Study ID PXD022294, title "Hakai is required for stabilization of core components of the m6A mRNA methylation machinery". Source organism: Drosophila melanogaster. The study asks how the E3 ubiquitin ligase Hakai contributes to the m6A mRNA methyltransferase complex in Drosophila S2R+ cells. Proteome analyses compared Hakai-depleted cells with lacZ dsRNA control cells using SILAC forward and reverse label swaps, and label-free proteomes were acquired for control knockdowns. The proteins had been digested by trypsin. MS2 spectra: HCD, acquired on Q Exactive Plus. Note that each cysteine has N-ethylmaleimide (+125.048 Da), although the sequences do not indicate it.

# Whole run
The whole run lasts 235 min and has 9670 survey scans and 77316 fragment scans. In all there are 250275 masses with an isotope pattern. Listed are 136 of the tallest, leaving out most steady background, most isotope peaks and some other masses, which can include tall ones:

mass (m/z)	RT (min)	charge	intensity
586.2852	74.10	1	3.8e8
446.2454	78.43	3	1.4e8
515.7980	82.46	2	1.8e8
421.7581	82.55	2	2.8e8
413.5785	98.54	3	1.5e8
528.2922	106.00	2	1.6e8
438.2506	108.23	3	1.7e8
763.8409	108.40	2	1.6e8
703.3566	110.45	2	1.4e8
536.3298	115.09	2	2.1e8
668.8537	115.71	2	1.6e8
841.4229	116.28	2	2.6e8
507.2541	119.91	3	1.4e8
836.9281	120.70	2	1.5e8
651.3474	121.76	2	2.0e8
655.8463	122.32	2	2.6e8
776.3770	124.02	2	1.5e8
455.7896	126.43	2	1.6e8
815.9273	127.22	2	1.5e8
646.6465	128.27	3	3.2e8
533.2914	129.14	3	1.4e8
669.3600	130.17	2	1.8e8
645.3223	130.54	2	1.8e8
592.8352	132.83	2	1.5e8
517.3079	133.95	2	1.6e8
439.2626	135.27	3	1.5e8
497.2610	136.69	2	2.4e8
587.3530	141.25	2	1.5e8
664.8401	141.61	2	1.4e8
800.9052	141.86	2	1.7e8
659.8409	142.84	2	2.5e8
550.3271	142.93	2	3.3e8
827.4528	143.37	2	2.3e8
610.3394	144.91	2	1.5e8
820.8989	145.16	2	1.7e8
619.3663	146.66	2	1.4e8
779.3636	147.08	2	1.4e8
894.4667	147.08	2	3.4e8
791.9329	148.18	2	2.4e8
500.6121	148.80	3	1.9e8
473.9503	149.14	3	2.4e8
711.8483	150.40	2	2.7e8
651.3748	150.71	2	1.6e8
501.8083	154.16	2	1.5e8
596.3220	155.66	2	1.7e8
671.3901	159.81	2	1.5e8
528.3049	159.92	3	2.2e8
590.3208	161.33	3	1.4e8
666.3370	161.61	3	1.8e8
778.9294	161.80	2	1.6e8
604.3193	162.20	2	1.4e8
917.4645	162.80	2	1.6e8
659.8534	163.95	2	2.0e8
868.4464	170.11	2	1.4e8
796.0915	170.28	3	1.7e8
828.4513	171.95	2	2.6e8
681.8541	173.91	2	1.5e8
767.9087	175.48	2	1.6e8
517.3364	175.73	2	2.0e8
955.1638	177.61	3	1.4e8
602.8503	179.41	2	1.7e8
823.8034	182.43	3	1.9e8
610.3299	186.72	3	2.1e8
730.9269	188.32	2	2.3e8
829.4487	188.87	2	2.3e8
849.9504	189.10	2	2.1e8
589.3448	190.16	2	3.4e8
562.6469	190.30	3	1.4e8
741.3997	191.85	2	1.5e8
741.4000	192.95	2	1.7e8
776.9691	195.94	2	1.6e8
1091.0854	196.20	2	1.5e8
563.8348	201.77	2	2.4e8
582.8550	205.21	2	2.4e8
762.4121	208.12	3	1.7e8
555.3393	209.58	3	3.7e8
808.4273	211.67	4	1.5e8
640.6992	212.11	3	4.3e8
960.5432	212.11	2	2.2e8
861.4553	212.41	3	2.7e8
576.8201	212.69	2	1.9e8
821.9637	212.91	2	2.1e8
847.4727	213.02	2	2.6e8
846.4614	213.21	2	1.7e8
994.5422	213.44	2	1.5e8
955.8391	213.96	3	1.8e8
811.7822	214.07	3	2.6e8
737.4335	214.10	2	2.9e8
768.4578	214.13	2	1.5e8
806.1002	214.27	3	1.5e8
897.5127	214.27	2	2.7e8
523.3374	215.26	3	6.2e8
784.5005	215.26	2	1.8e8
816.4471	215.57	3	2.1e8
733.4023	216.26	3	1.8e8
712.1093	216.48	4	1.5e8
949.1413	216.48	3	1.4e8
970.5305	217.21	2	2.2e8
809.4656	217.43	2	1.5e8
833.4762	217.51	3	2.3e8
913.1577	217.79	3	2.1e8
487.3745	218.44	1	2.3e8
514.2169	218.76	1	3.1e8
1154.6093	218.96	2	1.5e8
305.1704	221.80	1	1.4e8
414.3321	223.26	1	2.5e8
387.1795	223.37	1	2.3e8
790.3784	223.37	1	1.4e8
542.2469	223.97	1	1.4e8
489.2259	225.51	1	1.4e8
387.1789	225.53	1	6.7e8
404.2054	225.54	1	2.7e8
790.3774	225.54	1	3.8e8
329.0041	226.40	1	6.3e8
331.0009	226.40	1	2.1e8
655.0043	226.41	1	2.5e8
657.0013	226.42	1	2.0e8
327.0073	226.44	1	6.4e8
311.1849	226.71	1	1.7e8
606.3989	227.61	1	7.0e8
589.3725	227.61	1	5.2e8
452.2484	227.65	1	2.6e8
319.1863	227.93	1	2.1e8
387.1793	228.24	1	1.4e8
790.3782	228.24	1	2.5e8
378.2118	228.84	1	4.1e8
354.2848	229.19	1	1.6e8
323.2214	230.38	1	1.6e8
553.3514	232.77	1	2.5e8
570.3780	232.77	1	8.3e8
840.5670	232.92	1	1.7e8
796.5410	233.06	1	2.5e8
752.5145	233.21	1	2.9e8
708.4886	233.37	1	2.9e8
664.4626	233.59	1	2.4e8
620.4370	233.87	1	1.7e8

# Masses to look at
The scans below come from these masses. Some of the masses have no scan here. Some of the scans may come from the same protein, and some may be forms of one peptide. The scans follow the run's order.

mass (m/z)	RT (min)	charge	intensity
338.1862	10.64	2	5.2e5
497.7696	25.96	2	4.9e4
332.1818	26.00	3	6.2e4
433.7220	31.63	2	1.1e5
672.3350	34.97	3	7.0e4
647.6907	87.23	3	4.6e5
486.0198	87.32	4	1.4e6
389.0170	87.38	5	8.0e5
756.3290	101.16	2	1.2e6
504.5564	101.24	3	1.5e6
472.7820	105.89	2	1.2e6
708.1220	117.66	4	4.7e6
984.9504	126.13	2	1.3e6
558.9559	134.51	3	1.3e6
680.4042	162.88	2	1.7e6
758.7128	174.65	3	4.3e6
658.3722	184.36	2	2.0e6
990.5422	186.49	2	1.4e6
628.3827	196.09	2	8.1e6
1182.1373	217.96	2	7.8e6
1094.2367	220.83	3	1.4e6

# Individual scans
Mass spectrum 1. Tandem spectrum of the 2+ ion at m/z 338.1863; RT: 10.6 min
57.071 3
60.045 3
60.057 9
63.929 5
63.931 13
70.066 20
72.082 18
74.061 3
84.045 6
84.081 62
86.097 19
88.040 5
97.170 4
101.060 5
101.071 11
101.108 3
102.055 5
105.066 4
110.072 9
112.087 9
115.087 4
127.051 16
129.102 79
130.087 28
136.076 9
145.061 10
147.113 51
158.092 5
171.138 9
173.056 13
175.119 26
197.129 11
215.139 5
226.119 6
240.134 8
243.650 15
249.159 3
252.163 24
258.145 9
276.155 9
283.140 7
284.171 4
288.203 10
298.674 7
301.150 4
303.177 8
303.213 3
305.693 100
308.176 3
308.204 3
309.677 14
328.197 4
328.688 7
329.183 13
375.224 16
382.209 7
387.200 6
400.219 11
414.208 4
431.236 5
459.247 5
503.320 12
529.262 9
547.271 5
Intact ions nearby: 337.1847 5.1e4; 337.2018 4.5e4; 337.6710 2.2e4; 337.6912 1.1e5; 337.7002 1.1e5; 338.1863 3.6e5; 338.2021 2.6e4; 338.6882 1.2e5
Top hit: GAATVEK
How sure: 0.90
Protein: a variant or close relative of Protein hu-li tai shao (hts, Q02645)
Ions assigned:
57.071 3 n/a
60.045 3 n/a
60.057 9 n/a
63.929 5 n/a
63.931 13 n/a
70.066 20 n/a
72.082 18 imm. V
74.061 3 imm. T
84.045 6 imm. E-H2O
84.081 62 imm. K-NH3
86.097 19 n/a
88.040 5 n/a
97.170 4 n/a
101.060 5 n/a
101.071 11 a2
101.108 3 imm. K
102.055 5 imm. E
105.066 4 n/a
110.072 9 n/a
112.087 9 n/a
115.087 4 n/a
127.051 16 n/a
129.102 79 y1-H2O
130.087 28 y1-NH3
136.076 9 n/a
145.061 10 n/a
147.113 51 y1
158.092 5 n/a
171.138 9 n/a
173.056 13 n/a
175.119 26 n/a
197.129 11 n/a
215.139 5 n/a
226.119 6 n/a
240.134 8 n/a
243.650 15 n/a
249.159 3 n/a
252.163 24 n/a
258.145 9 y2-H2O
276.155 9 y2
283.140 7 b4-H2O
284.171 4 n/a
288.203 10 n/a
298.674 7 n/a
301.150 4 b4
303.177 8 n/a
303.213 3 n/a
305.693 100 n/a
308.176 3 n/a
308.204 3 n/a
309.677 14 y6++
328.197 4 n/a
328.688 7 n/a
329.183 13 precursor-H2O++
375.224 16 y3
382.209 7 b5-H2O
387.200 6 n/a
400.219 11 b5
414.208 4 n/a
431.236 5 n/a
459.247 5 y4-NH3
503.320 12 n/a
529.262 9 b6
547.271 5 n/a

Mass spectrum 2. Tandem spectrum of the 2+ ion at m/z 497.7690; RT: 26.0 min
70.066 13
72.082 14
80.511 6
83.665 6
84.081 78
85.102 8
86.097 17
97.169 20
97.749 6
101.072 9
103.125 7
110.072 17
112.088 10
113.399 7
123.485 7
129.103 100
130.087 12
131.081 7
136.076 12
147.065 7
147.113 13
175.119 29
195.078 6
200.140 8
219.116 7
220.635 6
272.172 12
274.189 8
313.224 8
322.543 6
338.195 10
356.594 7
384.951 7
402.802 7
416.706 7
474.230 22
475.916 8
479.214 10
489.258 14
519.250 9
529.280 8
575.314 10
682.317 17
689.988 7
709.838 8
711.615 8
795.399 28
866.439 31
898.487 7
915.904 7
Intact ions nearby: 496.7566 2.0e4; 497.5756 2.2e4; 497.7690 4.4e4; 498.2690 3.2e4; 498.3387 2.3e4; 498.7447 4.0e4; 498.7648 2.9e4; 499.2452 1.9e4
Top hit: KAIYEQSR
How sure: 0.99
Protein: Protein hu-li tai shao (hts, Q02645)
Ions assigned:
70.066 13 n/a
72.082 14 n/a
80.511 6 n/a
83.665 6 n/a
84.081 78 imm. K-NH3
85.102 8 n/a
86.097 17 imm. L/I
97.169 20 n/a
97.749 6 n/a
101.072 9 imm. Q
103.125 7 n/a
110.072 17 n/a
112.088 10 imm. R-NH3
113.399 7 n/a
123.485 7 n/a
129.103 100 n/a
130.087 12 n/a
131.081 7 n/a
136.076 12 imm. Y
147.065 7 n/a
147.113 13 n/a
175.119 29 y1
195.078 6 n/a
200.140 8 b2
219.116 7 n/a
220.635 6 n/a
272.172 12 n/a
274.189 8 n/a
313.224 8 b3
322.543 6 n/a
338.195 10 n/a
356.594 7 n/a
384.951 7 n/a
402.802 7 n/a
416.706 7 n/a
474.230 22 n/a
475.916 8 n/a
479.214 10 n/a
489.258 14 precursor-NH3++
519.250 9 y4
529.280 8 n/a
575.314 10 n/a
682.317 17 y5
689.988 7 n/a
709.838 8 n/a
711.615 8 n/a
795.399 28 y6
866.439 31 y7
898.487 7 n/a
915.904 7 n/a

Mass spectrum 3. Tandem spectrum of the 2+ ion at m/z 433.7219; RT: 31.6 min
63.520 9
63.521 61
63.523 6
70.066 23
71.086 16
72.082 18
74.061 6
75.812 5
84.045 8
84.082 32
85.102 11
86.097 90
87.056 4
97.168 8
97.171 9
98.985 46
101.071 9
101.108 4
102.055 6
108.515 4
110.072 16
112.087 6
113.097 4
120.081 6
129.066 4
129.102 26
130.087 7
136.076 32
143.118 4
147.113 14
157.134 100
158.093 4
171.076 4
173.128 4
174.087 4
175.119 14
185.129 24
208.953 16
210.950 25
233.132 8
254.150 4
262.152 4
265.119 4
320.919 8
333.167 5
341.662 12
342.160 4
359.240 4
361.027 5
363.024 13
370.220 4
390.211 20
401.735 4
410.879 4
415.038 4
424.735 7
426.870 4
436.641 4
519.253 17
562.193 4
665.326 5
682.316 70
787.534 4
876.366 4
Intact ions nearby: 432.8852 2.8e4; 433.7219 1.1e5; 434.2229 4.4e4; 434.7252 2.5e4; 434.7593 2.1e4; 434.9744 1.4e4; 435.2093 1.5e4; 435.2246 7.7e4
Compared with scan 2, this peptide measures about 128.09 Da lighter. Recurring here: scan 2's y1, y4 and y5. Moved by the same mass: scan 2's b3 to 185.129 (b2 here).
Top hit: AIYEQSR
How sure: 0.99
Protein: Protein hu-li tai shao (hts, Q02645)
Ions assigned:
63.520 9 n/a
63.521 61 n/a
63.523 6 n/a
70.066 23 n/a
71.086 16 n/a
72.082 18 n/a
74.061 6 n/a
75.812 5 n/a
84.045 8 imm. E-H2O
84.082 32 n/a
85.102 11 n/a
86.097 90 imm. L/I
87.056 4 n/a
97.168 8 n/a
97.171 9 n/a
98.985 46 n/a
101.071 9 imm. Q
101.108 4 n/a
102.055 6 imm. E
108.515 4 n/a
110.072 16 n/a
112.087 6 imm. R-NH3
113.097 4 n/a
120.081 6 n/a
129.066 4 n/a
129.102 26 n/a
130.087 7 n/a
136.076 32 imm. Y
143.118 4 n/a
147.113 14 n/a
157.134 100 a2
158.093 4 y1-NH3
171.076 4 n/a
173.128 4 n/a
174.087 4 n/a
175.119 14 y1
185.129 24 b2
208.953 16 n/a
210.950 25 n/a
233.132 8 n/a
254.150 4 n/a
262.152 4 y2
265.119 4 n/a
320.919 8 n/a
333.167 5 n/a
341.662 12 y5++
342.160 4 n/a
359.240 4 n/a
361.027 5 n/a
363.024 13 n/a
370.220 4 n/a
390.211 20 y3
401.735 4 n/a
410.879 4 n/a
415.038 4 n/a
424.735 7 n/a
426.870 4 n/a
436.641 4 n/a
519.253 17 y4
562.193 4 n/a
665.326 5 n/a
682.316 70 y5
787.534 4 n/a
876.366 4 n/a

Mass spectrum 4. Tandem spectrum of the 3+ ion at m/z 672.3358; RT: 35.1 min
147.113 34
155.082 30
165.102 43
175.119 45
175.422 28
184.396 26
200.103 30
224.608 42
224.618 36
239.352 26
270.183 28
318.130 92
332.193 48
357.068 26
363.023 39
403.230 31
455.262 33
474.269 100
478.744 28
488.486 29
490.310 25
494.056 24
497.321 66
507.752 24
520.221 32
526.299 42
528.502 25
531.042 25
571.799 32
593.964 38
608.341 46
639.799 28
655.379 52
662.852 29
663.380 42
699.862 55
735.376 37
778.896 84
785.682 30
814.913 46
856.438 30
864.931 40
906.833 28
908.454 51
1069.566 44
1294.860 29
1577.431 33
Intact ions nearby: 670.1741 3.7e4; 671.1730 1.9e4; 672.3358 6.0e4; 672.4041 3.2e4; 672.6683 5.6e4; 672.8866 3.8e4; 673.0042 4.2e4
Top hit: GAASTASAQGAGGSASSGAAPPKR
How sure: 0.90
Protein: LD29862p (Q4QQB6)
Ions assigned:
147.113 34 n/a
155.082 30 n/a
165.102 43 n/a
175.119 45 y1
175.422 28 n/a
184.396 26 n/a
200.103 30 b3
224.608 42 n/a
224.618 36 n/a
239.352 26 n/a
270.183 28 n/a
318.130 92 n/a
332.193 48 n/a
357.068 26 n/a
363.023 39 n/a
403.230 31 n/a
455.262 33 n/a
474.269 100 n/a
478.744 28 n/a
488.486 29 n/a
490.310 25 n/a
494.056 24 n/a
497.321 66 y4
507.752 24 n/a
520.221 32 n/a
526.299 42 n/a
528.502 25 n/a
531.042 25 n/a
571.799 32 y13++
593.964 38 n/a
608.341 46 n/a
639.799 28 n/a
655.379 52 n/a
662.852 29 n/a
663.380 42 n/a
699.862 55 y16++
735.376 37 y17++
778.896 84 y18++
785.682 30 n/a
814.913 46 n/a
856.438 30 n/a
864.931 40 y20++
906.833 28 n/a
908.454 51 y21++
1069.566 44 n/a
1294.860 29 n/a
1577.431 33 n/a

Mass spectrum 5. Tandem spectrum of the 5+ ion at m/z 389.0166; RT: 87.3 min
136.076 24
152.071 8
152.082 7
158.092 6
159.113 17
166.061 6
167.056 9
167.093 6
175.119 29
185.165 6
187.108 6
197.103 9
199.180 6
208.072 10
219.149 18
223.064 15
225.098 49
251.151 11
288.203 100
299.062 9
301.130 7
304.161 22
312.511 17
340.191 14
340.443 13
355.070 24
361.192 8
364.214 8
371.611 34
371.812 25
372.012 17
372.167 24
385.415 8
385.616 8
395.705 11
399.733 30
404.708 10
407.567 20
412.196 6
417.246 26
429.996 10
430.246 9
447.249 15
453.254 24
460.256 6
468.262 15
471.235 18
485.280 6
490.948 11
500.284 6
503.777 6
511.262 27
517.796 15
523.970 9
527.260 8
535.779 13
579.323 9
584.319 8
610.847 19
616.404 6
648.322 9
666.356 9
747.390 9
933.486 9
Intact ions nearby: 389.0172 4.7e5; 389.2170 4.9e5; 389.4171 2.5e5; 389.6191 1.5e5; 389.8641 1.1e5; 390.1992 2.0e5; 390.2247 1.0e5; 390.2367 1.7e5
Top hit: SHFVLHSVVHAARPDIR
How sure: 0.99
Protein: Protein hu-li tai shao (hts, Q02645)
Ions assigned:
136.076 24 n/a
152.071 8 n/a
152.082 7 n/a
158.092 6 y1-NH3
159.113 17 int SV-CO
166.061 6 n/a
167.056 9 n/a
167.093 6 n/a
175.119 29 y1
185.165 6 n/a
187.108 6 int SV
197.103 9 a2
199.180 6 n/a
208.072 10 n/a
219.149 18 n/a
223.064 15 n/a
225.098 49 b2
251.151 11 int LH
288.203 100 y2
299.062 9 n/a
301.130 7 n/a
304.161 22 n/a
312.511 17 y8+++
340.191 14 n/a
340.443 13 n/a
355.070 24 n/a
361.192 8 b6++
364.214 8 y6++
371.611 34 y16^5
371.812 25 y16^5 M+1
372.012 17 y16^5 M+2
372.167 24 b3
385.415 8 precursor-H2O^5
385.616 8 precursor-NH3^5
395.705 11 b7-H2O++
399.733 30 y7++
404.708 10 b7++
407.567 20 y11+++
412.196 6 n/a
417.246 26 n/a
429.996 10 n/a
430.246 9 n/a
447.249 15 n/a
453.254 24 y12+++
460.256 6 n/a
468.262 15 y8++
471.235 18 b4
485.280 6 n/a
490.948 11 y13+++
500.284 6 y4
503.777 6 b9++
511.262 27 n/a
517.796 15 y9++
523.970 9 y14+++
527.260 8 n/a
535.779 13 n/a
579.323 9 n/a
584.319 8 b5
610.847 19 y11++
616.404 6 n/a
648.322 9 n/a
666.356 9 n/a
747.390 9 n/a
933.486 9 n/a

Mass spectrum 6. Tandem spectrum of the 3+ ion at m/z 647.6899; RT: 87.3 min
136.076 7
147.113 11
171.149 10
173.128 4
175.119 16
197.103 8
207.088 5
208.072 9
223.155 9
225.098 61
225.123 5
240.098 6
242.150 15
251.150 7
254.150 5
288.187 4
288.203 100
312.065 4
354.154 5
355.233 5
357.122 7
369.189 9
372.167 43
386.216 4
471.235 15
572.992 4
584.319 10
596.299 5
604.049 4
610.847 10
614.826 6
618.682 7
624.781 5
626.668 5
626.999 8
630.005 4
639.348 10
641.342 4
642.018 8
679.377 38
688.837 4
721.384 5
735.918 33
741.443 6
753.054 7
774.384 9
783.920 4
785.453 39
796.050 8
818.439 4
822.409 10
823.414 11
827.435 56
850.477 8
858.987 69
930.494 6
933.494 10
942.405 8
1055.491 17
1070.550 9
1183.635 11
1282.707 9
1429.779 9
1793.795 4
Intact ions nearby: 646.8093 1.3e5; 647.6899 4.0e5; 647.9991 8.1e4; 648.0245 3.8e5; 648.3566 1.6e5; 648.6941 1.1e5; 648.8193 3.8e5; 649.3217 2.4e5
Same neutral mass as scan 5, in a different charge state and at about the same time. The peaks in common include scan 5's b2, b3, b4, b5, y1, y2 and y11++.
Top hit: SHFVLHSVVHAARPDIR
How sure: 0.90
Protein: Protein hu-li tai shao (hts, Q02645)
Ions assigned:
136.076 7 n/a
147.113 11 n/a
171.149 10 n/a
173.128 4 n/a
175.119 16 y1
197.103 8 a2
207.088 5 b2-H2O
208.072 9 n/a
223.155 9 int LH-CO
225.098 61 b2
225.123 5 n/a
240.098 6 n/a
242.150 15 n/a
251.150 7 int LH
254.150 5 n/a
288.187 4 n/a
288.203 100 y2
312.065 4 n/a
354.154 5 b3-H2O
355.233 5 n/a
357.122 7 n/a
369.189 9 int RPD
372.167 43 b3
386.216 4 n/a
471.235 15 b4
572.992 4 y15+++
584.319 10 b5
596.299 5 n/a
604.049 4 n/a
610.847 10 y11++
614.826 6 n/a
618.682 7 y16+++
624.781 5 n/a
626.668 5 n/a
626.999 8 n/a
630.005 4 n/a
639.348 10 n/a
641.342 4 n/a
642.018 8 precursor-NH3+++
679.377 38 y12++
688.837 4 n/a
721.384 5 b6
735.918 33 y13++
741.443 6 n/a
753.054 7 n/a
774.384 9 n/a
783.920 4 n/a
785.453 39 y14++
796.050 8 n/a
818.439 4 n/a
822.409 10 n/a
823.414 11 n/a
827.435 56 b15++
850.477 8 y15-NH3++
858.987 69 y15++
930.494 6 n/a
933.494 10 n/a
942.405 8 n/a
1055.491 17 n/a
1070.550 9 n/a
1183.635 11 n/a
1282.707 9 n/a
1429.779 9 n/a
1793.795 4 n/a

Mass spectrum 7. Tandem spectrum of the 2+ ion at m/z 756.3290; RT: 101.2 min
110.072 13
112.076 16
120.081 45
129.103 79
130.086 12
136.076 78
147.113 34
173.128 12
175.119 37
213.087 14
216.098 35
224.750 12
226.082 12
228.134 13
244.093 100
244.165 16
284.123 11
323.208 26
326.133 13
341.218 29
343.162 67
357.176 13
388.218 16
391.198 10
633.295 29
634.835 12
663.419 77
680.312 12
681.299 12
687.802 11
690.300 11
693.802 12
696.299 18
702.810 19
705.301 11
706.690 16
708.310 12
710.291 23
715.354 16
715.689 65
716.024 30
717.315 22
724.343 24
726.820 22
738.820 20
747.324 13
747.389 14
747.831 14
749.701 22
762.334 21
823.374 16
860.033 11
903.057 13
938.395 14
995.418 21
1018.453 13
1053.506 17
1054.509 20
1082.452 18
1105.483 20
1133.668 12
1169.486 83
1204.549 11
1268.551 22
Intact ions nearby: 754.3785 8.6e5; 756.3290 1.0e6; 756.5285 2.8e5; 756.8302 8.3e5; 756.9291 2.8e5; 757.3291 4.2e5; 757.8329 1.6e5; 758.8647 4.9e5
Top hit: NEVSSGDLSDM[+15.9949]WR
How sure: 0.90
Protein: Signal recognition particle subunit SRP72 (Srp72, Q5BHY9)
Ions assigned:
110.072 13 n/a
112.076 16 n/a
120.081 45 n/a
129.103 79 n/a
130.086 12 n/a
136.076 78 n/a
147.113 34 n/a
173.128 12 n/a
175.119 37 y1
213.087 14 n/a
216.098 35 a2
224.750 12 n/a
226.082 12 b2-H2O
228.134 13 n/a
244.093 100 b2
244.165 16 n/a
284.123 11 n/a
323.208 26 n/a
326.133 13 b3-NH3
341.218 29 n/a
343.162 67 b3
357.176 13 n/a
388.218 16 n/a
391.198 10 n/a
633.295 29 n/a
634.835 12 n/a
663.419 77 n/a
680.312 12 n/a
681.299 12 n/a
687.802 11 n/a
690.300 11 y12-H2O++
693.802 12 n/a
696.299 18 n/a
702.810 19 n/a
705.301 11 n/a
706.690 16 n/a
708.310 12 n/a
710.291 23 y5
715.354 16 n/a
715.689 65 n/a
716.024 30 n/a
717.315 22 n/a
724.343 24 n/a
726.820 22 n/a
738.820 20 n/a
747.324 13 precursor-H2O++
747.389 14 n/a
747.831 14 precursor-H2O++ M+1
749.701 22 n/a
762.334 21 n/a
823.374 16 y6
860.033 11 n/a
903.057 13 n/a
938.395 14 y7
995.418 21 y8
1018.453 13 y9-CH4SO
1053.506 17 n/a
1054.509 20 n/a
1082.452 18 y9
1105.483 20 y10-CH4SO
1133.668 12 n/a
1169.486 83 y10
1204.549 11 y11-CH4SO
1268.551 22 y11

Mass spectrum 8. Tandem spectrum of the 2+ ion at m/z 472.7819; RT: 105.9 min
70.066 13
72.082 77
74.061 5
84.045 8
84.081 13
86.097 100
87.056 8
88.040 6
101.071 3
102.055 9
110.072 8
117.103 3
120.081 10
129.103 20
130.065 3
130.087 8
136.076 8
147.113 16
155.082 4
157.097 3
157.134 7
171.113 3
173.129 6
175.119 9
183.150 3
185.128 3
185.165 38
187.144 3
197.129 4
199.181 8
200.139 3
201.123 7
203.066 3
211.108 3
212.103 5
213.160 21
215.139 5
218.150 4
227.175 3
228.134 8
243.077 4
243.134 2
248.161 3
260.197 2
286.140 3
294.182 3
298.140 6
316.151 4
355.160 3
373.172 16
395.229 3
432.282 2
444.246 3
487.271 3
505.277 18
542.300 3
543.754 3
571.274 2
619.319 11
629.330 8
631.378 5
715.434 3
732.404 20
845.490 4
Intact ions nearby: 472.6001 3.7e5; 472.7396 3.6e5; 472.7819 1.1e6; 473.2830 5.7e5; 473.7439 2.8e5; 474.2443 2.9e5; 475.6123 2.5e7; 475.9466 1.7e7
Top hit: VLINPNFK
How sure: 0.99
Protein: LD29862p (Q4QQB6)
Ions assigned:
70.066 13 imm. P
72.082 77 imm. V
74.061 5 n/a
84.045 8 n/a
84.081 13 imm. K-NH3
86.097 100 imm. L/I
87.056 8 imm. N
88.040 6 n/a
101.071 3 n/a
102.055 9 n/a
110.072 8 n/a
117.103 3 n/a
120.081 10 imm. F
129.103 20 y1-H2O
130.065 3 n/a
130.087 8 y1-NH3
136.076 8 n/a
147.113 16 y1
155.082 4 n/a
157.097 3 n/a
157.134 7 n/a
171.113 3 n/a
173.129 6 n/a
175.119 9 n/a
183.150 3 n/a
185.128 3 n/a
185.165 38 a2
187.144 3 n/a
197.129 4 n/a
199.181 8 int LI-CO
200.139 3 int IN-CO
201.123 7 n/a
203.066 3 n/a
211.108 3 n/a
212.103 5 int NP
213.160 21 b2
215.139 5 n/a
218.150 4 n/a
227.175 3 int LI
228.134 8 int IN
243.077 4 n/a
243.134 2 n/a
248.161 3 n/a
260.197 2 n/a
286.140 3 n/a
294.182 3 y2
298.140 6 n/a
316.151 4 n/a
355.160 3 n/a
373.172 16 n/a
395.229 3 n/a
432.282 2 n/a
444.246 3 n/a
487.271 3 n/a
505.277 18 y4
542.300 3 n/a
543.754 3 n/a
571.274 2 n/a
619.319 11 y5
629.330 8 n/a
631.378 5 n/a
715.434 3 n/a
732.404 20 y6
845.490 4 y7

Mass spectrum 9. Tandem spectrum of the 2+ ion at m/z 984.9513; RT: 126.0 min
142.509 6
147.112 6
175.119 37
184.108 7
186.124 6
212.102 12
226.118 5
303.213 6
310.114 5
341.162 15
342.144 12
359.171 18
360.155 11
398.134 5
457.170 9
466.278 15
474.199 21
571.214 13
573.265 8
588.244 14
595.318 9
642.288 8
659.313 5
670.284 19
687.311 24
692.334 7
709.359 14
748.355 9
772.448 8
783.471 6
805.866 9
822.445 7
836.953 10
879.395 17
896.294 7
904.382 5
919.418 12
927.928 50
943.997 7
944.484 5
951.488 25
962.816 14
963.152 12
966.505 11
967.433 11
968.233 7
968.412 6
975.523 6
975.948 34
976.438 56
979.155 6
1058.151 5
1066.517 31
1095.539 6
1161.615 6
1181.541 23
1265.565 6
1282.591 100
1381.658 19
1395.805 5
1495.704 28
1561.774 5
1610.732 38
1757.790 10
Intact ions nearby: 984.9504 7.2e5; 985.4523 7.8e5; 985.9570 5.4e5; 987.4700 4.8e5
Top hit: NPFDNVTDDELNEYKR
How sure: 0.99
Protein: Protein hu-li tai shao (hts, Q02645)
Ions assigned:
142.509 6 n/a
147.112 6 n/a
175.119 37 y1
184.108 7 a2
186.124 6 n/a
212.102 12 b2
226.118 5 n/a
303.213 6 y2
310.114 5 n/a
341.162 15 b3-H2O
342.144 12 b3-NH3
359.171 18 b3
360.155 11 int PFD
398.134 5 n/a
457.170 9 b4-NH3
466.278 15 y3
474.199 21 b4
571.214 13 b5-NH3
573.265 8 int PFDNV
588.244 14 b5
595.318 9 y4
642.288 8 n/a
659.313 5 a6
670.284 19 b6-NH3
687.311 24 b6
692.334 7 y5-NH3
709.359 14 y5
748.355 9 y12++
772.448 8 n/a
783.471 6 n/a
805.866 9 y13++
822.445 7 y6
836.953 10 n/a
879.395 17 y14++
896.294 7 n/a
904.382 5 n/a
919.418 12 y15-NH3++
927.928 50 y15++
943.997 7 n/a
944.484 5 n/a
951.488 25 y7
962.816 14 n/a
963.152 12 n/a
966.505 11 n/a
967.433 11 n/a
968.233 7 n/a
968.412 6 n/a
975.523 6 n/a
975.948 34 precursor-H2O++
976.438 56 precursor-NH3++
979.155 6 n/a
1058.151 5 n/a
1066.517 31 y8
1095.539 6 n/a
1161.615 6 n/a
1181.541 23 y9
1265.565 6 y10-NH3
1282.591 100 y10
1381.658 19 y11
1395.805 5 n/a
1495.704 28 y12
1561.774 5 n/a
1610.732 38 y13
1757.790 10 y14

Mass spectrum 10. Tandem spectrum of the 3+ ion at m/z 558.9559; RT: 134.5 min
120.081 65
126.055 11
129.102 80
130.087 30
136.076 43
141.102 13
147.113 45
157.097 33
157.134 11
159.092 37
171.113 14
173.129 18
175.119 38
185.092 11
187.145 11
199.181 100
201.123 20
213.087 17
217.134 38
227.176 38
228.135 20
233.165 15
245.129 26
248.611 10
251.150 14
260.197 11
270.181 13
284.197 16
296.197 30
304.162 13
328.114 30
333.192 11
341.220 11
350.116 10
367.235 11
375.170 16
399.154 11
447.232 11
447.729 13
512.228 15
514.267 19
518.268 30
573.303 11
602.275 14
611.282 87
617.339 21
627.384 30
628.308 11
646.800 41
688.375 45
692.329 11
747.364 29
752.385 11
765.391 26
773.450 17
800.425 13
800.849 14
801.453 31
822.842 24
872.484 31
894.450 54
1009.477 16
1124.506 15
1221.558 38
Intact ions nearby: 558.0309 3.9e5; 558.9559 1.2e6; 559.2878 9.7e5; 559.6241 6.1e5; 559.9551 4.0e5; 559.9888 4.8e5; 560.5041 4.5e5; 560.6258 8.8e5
Top hit: ILGVAPDDPTALHCK
How sure: 0.99
Protein: Signal recognition particle subunit SRP72 (Srp72, Q5BHY9)
Ions assigned:
120.081 65 n/a
126.055 11 n/a
129.102 80 y1-H2O
130.087 30 y1-NH3
136.076 43 n/a
141.102 13 n/a
147.113 45 y1
157.097 33 n/a
157.134 11 n/a
159.092 37 n/a
171.113 14 n/a
173.129 18 n/a
175.119 38 n/a
185.092 11 n/a
187.145 11 n/a
199.181 100 a2
201.123 20 n/a
213.087 17 n/a
217.134 38 n/a
227.176 38 b2
228.135 20 int GVA
233.165 15 n/a
245.129 26 n/a
248.611 10 n/a
251.150 14 n/a
260.197 11 n/a
270.181 13 int LGV
284.197 16 b3
296.197 30 n/a
304.162 13 n/a
328.114 30 int PDD
333.192 11 n/a
341.220 11 int LGVA
350.116 10 n/a
367.235 11 n/a
375.170 16 y2
399.154 11 int APDD
447.232 11 n/a
447.729 13 y7++
512.228 15 y3
514.267 19 n/a
518.268 30 n/a
573.303 11 n/a
602.275 14 y10-H2O++
611.282 87 y10++
617.339 21 n/a
627.384 30 n/a
628.308 11 n/a
646.800 41 y11++
688.375 45 n/a
692.329 11 n/a
747.364 29 n/a
752.385 11 n/a
765.391 26 n/a
773.450 17 n/a
800.425 13 n/a
800.849 14 n/a
801.453 31 n/a
822.842 24 n/a
872.484 31 n/a
894.450 54 y7
1009.477 16 y8
1124.506 15 y9
1221.558 38 y10
Probable co-eluting peptide: LSIIAVATGNR [z=2] - y1 175.119, b2 201.123, y4 447.232, y5 518.268, y6 617.339, y7 688.375, y8 801.453

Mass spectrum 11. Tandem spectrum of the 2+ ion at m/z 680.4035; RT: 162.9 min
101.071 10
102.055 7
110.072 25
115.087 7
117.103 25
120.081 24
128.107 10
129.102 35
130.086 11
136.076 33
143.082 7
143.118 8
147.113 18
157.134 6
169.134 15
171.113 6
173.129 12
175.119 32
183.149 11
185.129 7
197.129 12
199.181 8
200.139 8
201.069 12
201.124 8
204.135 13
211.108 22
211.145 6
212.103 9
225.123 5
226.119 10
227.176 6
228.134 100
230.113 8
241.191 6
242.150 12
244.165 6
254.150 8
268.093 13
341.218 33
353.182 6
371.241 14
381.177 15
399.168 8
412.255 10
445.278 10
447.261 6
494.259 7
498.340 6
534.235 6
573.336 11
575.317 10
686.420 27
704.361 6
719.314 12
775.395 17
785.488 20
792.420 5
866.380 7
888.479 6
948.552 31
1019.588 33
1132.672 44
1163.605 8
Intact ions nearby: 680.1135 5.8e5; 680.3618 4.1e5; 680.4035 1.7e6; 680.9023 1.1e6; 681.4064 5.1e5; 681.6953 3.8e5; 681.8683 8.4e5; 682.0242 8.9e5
Top hit: VQLAYVLQLQGK
How sure: 0.99
Protein: Signal recognition particle subunit SRP72 (Srp72, Q5BHY9)
Ions assigned:
101.071 10 imm. Q
102.055 7 n/a
110.072 25 n/a
115.087 7 n/a
117.103 25 n/a
120.081 24 n/a
128.107 10 n/a
129.102 35 y1-H2O
130.086 11 y1-NH3
136.076 33 imm. Y
143.082 7 n/a
143.118 8 n/a
147.113 18 y1
157.134 6 int LA-CO
169.134 15 n/a
171.113 6 n/a
173.129 12 n/a
175.119 32 n/a
183.149 11 n/a
185.129 7 int LA
197.129 12 n/a
199.181 8 n/a
200.139 8 a2
201.069 12 n/a
201.124 8 n/a
204.135 13 y2
211.108 22 b2-NH3
211.145 6 n/a
212.103 9 n/a
225.123 5 n/a
226.119 10 n/a
227.176 6 n/a
228.134 100 b2
230.113 8 n/a
241.191 6 n/a
242.150 12 int QL
244.165 6 n/a
254.150 8 n/a
268.093 13 n/a
341.218 33 b3
353.182 6 n/a
371.241 14 n/a
381.177 15 n/a
399.168 8 n/a
412.255 10 b4
445.278 10 y4
447.261 6 int LAYV
494.259 7 n/a
498.340 6 n/a
534.235 6 n/a
573.336 11 y5
575.317 10 b5
686.420 27 y6
704.361 6 n/a
719.314 12 n/a
775.395 17 n/a
785.488 20 y7
792.420 5 n/a
866.380 7 n/a
888.479 6 n/a
948.552 31 y8
1019.588 33 y9
1132.672 44 y10
1163.605 8 n/a

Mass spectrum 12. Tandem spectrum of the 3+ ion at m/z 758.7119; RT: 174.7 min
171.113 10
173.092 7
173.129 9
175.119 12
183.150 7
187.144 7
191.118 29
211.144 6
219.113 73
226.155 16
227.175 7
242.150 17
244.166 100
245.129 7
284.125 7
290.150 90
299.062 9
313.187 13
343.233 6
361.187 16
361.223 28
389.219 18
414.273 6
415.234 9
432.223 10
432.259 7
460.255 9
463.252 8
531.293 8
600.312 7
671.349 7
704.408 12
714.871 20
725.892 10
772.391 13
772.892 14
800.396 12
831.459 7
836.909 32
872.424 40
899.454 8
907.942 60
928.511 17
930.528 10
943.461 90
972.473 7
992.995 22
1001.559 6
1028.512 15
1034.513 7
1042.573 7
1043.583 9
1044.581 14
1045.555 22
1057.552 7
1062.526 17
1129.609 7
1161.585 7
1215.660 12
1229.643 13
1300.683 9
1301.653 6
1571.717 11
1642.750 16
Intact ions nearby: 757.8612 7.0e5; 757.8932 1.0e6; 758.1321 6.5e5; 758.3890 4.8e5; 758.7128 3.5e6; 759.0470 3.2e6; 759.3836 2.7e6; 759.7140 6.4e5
Top hit: FAAVAAAEDGAATAEKDAAEAVPK
How sure: 0.99
Protein: Protein hu-li tai shao (hts, Q02645)
Ions assigned:
171.113 10 int AV
173.092 7 int AT
173.129 9 n/a
175.119 12 n/a
183.150 7 n/a
187.144 7 n/a
191.118 29 a2
211.144 6 n/a
219.113 73 b2
226.155 16 y2-H2O
227.175 7 n/a
242.150 17 int AAV
244.166 100 y2
245.129 7 n/a
284.125 7 n/a
290.150 90 b3
299.062 9 n/a
313.187 13 int AAVA
343.233 6 y3
361.187 16 n/a
361.223 28 a4
389.219 18 b4
414.273 6 y4
415.234 9 n/a
432.223 10 n/a
432.259 7 a5
460.255 9 b5
463.252 8 n/a
531.293 8 b6
600.312 7 n/a
671.349 7 n/a
704.408 12 n/a
714.871 20 y15++
725.892 10 n/a
772.391 13 y16++
772.892 14 y16++ M+1
800.396 12 n/a
831.459 7 n/a
836.909 32 y17++
872.424 40 y18++
899.454 8 n/a
907.942 60 y19++
928.511 17 y9
930.528 10 n/a
943.461 90 y20++
972.473 7 n/a
992.995 22 y21++
1001.559 6 n/a
1028.512 15 y22++
1034.513 7 n/a
1042.573 7 n/a
1043.583 9 n/a
1044.581 14 n/a
1045.555 22 n/a
1057.552 7 y10
1062.526 17 n/a
1129.609 7 n/a
1161.585 7 n/a
1215.660 12 n/a
1229.643 13 y12
1300.683 9 y13
1301.653 6 n/a
1571.717 11 n/a
1642.750 16 n/a

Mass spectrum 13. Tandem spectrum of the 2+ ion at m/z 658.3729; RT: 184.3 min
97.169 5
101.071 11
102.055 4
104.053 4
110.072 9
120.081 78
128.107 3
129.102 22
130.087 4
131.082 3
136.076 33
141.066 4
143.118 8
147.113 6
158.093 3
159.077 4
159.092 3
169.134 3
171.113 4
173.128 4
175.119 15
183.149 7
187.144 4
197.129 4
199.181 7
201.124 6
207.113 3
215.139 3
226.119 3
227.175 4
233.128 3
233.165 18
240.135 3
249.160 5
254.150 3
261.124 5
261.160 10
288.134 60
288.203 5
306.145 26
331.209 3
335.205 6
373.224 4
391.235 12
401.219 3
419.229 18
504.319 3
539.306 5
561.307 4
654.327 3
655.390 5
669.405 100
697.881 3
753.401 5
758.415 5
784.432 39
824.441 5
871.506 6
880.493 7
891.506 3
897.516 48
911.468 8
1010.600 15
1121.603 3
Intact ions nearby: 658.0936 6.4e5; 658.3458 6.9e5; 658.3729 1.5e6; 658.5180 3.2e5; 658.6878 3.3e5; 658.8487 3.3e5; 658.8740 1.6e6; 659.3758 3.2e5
Top hit: GTFIIDPNGILR
How sure: 0.99
Protein: Thioredoxin-dependent peroxide reductase, mitochondrial (Prx3, Q9VEJ0)
Ions assigned:
97.169 5 n/a
101.071 11 n/a
102.055 4 n/a
104.053 4 n/a
110.072 9 n/a
120.081 78 imm. F
128.107 3 n/a
129.102 22 n/a
130.087 4 n/a
131.082 3 a2
136.076 33 n/a
141.066 4 b2-H2O
143.118 8 int GI-CO
147.113 6 n/a
158.093 3 y1-NH3
159.077 4 b2
159.092 3 n/a
169.134 3 n/a
171.113 4 int GI
173.128 4 n/a
175.119 15 y1
183.149 7 n/a
187.144 4 n/a
197.129 4 n/a
199.181 7 int II-CO
201.124 6 n/a
207.113 3 n/a
215.139 3 n/a
226.119 3 n/a
227.175 4 int II
233.128 3 n/a
233.165 18 int FI-CO
240.135 3 n/a
249.160 5 n/a
254.150 3 n/a
261.124 5 n/a
261.160 10 int FI
288.134 60 b3-H2O
288.203 5 y2
306.145 26 b3
331.209 3 n/a
335.205 6 y6++
373.224 4 n/a
391.235 12 a4
401.219 3 b4-H2O
419.229 18 b4
504.319 3 n/a
539.306 5 n/a
561.307 4 n/a
654.327 3 n/a
655.390 5 n/a
669.405 100 y6
697.881 3 n/a
753.401 5 n/a
758.415 5 n/a
784.432 39 y7
824.441 5 n/a
871.506 6 n/a
880.493 7 y8-NH3
891.506 3 n/a
897.516 48 y8
911.468 8 n/a
1010.600 15 y9
1121.603 3 n/a

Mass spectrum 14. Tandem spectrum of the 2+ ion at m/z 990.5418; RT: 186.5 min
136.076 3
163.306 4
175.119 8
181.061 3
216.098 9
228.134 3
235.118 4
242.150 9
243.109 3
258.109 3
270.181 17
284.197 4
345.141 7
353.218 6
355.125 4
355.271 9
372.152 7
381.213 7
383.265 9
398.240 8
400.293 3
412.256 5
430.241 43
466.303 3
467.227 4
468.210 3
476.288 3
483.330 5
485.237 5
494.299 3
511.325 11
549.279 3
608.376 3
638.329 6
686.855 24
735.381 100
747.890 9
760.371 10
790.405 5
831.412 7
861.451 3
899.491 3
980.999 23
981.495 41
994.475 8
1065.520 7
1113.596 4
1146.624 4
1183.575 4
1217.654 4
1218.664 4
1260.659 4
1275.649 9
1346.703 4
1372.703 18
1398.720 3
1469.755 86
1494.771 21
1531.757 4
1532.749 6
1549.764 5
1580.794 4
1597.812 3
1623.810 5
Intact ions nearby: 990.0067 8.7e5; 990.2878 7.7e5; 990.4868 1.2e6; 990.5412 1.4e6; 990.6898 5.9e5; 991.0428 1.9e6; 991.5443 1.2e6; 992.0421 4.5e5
Top hit: VGLLQPPPLAYAPNPGGYR
How sure: 0.99
Protein: LD29862p (Q4QQB6)
Ions assigned:
136.076 3 imm. Y
163.306 4 n/a
175.119 8 y1
181.061 3 n/a
216.098 9 n/a
228.134 3 n/a
235.118 4 n/a
242.150 9 int LQ
243.109 3 n/a
258.109 3 n/a
270.181 17 b3
284.197 4 int GLL
345.141 7 n/a
353.218 6 n/a
355.125 4 n/a
355.271 9 a4
372.152 7 n/a
381.213 7 n/a
383.265 9 b4
398.240 8 n/a
400.293 3 n/a
412.256 5 int GLLQ
430.241 43 n/a
466.303 3 n/a
467.227 4 n/a
468.210 3 n/a
476.288 3 int PPPLA
483.330 5 a5
485.237 5 n/a
494.299 3 b5-NH3
511.325 11 b5
549.279 3 y5
608.376 3 b6
638.329 6 y12++
686.855 24 y13++
735.381 100 y14++
747.890 9 n/a
760.371 10 y7
790.405 5 n/a
831.412 7 y8
861.451 3 n/a
899.491 3 n/a
980.999 23 n/a
981.495 41 n/a
994.475 8 y9
1065.520 7 y10
1113.596 4 n/a
1146.624 4 n/a
1183.575 4 n/a
1217.654 4 n/a
1218.664 4 n/a
1260.659 4 n/a
1275.649 9 y12
1346.703 4 n/a
1372.703 18 y13
1398.720 3 n/a
1469.755 86 y14
1494.771 21 n/a
1531.757 4 n/a
1532.749 6 n/a
1549.764 5 n/a
1580.794 4 y15-NH3
1597.812 3 y15
1623.810 5 n/a

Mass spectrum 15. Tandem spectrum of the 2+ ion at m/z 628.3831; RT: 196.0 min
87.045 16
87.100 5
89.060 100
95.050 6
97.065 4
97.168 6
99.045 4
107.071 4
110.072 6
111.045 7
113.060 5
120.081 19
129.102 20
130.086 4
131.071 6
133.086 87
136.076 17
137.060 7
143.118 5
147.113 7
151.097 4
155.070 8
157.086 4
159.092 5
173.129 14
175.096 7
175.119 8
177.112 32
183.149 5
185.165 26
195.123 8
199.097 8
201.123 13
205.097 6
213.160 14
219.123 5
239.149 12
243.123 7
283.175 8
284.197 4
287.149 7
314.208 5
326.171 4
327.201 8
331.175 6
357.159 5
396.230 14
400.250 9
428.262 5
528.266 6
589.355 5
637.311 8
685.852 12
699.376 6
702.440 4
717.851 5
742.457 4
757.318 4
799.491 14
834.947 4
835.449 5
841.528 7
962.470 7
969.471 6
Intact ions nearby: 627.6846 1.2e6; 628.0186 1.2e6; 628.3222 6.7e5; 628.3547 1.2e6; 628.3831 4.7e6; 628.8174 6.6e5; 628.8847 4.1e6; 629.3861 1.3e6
Top hit: not identified
A peptide near this m/z would explain some peaks: IVAVCKDDIPLDTLLK [z=3] - y1 147.113, b2 213.160, b3 284.197, y5 589.355, y6 702.440, y7 799.491, b8 969.471

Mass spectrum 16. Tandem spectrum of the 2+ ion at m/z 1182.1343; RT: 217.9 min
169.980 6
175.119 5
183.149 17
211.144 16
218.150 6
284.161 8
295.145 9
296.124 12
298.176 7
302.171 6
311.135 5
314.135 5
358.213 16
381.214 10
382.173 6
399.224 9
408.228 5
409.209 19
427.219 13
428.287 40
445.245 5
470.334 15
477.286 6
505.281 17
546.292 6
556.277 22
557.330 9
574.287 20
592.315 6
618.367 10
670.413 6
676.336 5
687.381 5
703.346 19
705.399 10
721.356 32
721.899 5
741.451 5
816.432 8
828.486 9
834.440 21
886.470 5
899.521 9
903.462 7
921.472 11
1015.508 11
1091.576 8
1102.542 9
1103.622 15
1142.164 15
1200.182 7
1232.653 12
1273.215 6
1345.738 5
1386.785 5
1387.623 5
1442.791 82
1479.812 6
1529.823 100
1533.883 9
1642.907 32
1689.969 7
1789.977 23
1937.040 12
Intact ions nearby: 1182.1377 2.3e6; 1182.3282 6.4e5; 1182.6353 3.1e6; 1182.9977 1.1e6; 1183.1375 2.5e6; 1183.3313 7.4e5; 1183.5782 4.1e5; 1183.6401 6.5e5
Top hit: unassigned
A peptide near this m/z would explain some peaks: QSPIFFISPIEGFASALEPLAK [z=2] - y2 218.150, y4 428.287, y5 557.330, y6 670.413, y7 741.451, y8 828.486, y9 899.521, y12 1232.653, y13 1345.738, y14 1442.791, y15 1529.823, y16 1642.907, y17 1789.977, y18 1937.040

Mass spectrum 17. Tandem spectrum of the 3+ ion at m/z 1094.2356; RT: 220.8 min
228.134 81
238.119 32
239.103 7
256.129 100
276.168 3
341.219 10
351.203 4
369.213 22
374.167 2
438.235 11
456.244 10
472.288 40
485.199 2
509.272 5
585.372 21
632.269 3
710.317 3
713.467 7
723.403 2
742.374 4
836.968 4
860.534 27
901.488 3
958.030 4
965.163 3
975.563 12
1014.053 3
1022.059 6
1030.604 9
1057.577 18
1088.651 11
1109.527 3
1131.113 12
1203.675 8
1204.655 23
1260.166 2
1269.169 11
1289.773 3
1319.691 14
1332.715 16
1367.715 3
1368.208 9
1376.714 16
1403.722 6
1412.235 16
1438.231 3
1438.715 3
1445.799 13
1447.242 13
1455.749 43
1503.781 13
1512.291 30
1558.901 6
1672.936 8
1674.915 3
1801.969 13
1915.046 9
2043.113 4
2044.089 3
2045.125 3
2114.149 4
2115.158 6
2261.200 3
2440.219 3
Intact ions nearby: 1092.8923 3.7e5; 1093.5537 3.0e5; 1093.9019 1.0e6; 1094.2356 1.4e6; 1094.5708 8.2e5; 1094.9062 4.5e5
Top hit: no confident match

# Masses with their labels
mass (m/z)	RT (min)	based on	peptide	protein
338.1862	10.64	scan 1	GAATVEK	a variant or close relative of hts
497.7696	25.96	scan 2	KAIYEQSR	hts
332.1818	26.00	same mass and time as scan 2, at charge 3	KAIYEQSR	hts
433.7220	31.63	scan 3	AIYEQSR	hts
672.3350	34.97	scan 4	GAASTASAQGAGGSASSGAAPPKR	LD29862p (Q4QQB6)
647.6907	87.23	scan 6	SHFVLHSVVHAARPDIR	hts
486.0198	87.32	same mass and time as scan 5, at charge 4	SHFVLHSVVHAARPDIR	hts
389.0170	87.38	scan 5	SHFVLHSVVHAARPDIR	hts
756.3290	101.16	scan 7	NEVSSGDLSDM[+15.9949]WR	Srp72
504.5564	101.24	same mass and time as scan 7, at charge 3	NEVSSGDLSDM[+15.9949]WR	Srp72
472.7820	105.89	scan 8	VLINPNFK	LD29862p (Q4QQB6)
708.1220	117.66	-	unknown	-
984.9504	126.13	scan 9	NPFDNVTDDELNEYKR	hts
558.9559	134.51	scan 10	ILGVAPDDPTALHCK	Srp72
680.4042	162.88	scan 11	VQLAYVLQLQGK	Srp72
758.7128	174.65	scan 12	FAAVAAAEDGAATAEKDAAEAVPK	hts
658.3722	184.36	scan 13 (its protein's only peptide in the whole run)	GTFIIDPNGILR	Prx3 (rests on one peptide)
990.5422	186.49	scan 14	VGLLQPPPLAYAPNPGGYR	LD29862p (Q4QQB6)
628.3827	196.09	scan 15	unknown	-
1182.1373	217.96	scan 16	unknown	-
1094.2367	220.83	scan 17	unknown	-

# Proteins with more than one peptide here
- Scans 1, 2, 3, 5, 6, 9 and 12: 6 peptides of Protein hu-li tai shao (hts, Q02645) or of its close relatives.
- Scans 4, 8 and 14: 3 peptides of LD29862p (Q4QQB6). These scans cover residues 470-488, 641-648 and 785-808 of its 1203 residues.
- Scans 7, 10 and 11: 3 peptides of Signal recognition particle subunit SRP72 (Srp72, Q5BHY9). These scans cover residues 38-52, 223-234 and 433-445 of its 650 residues.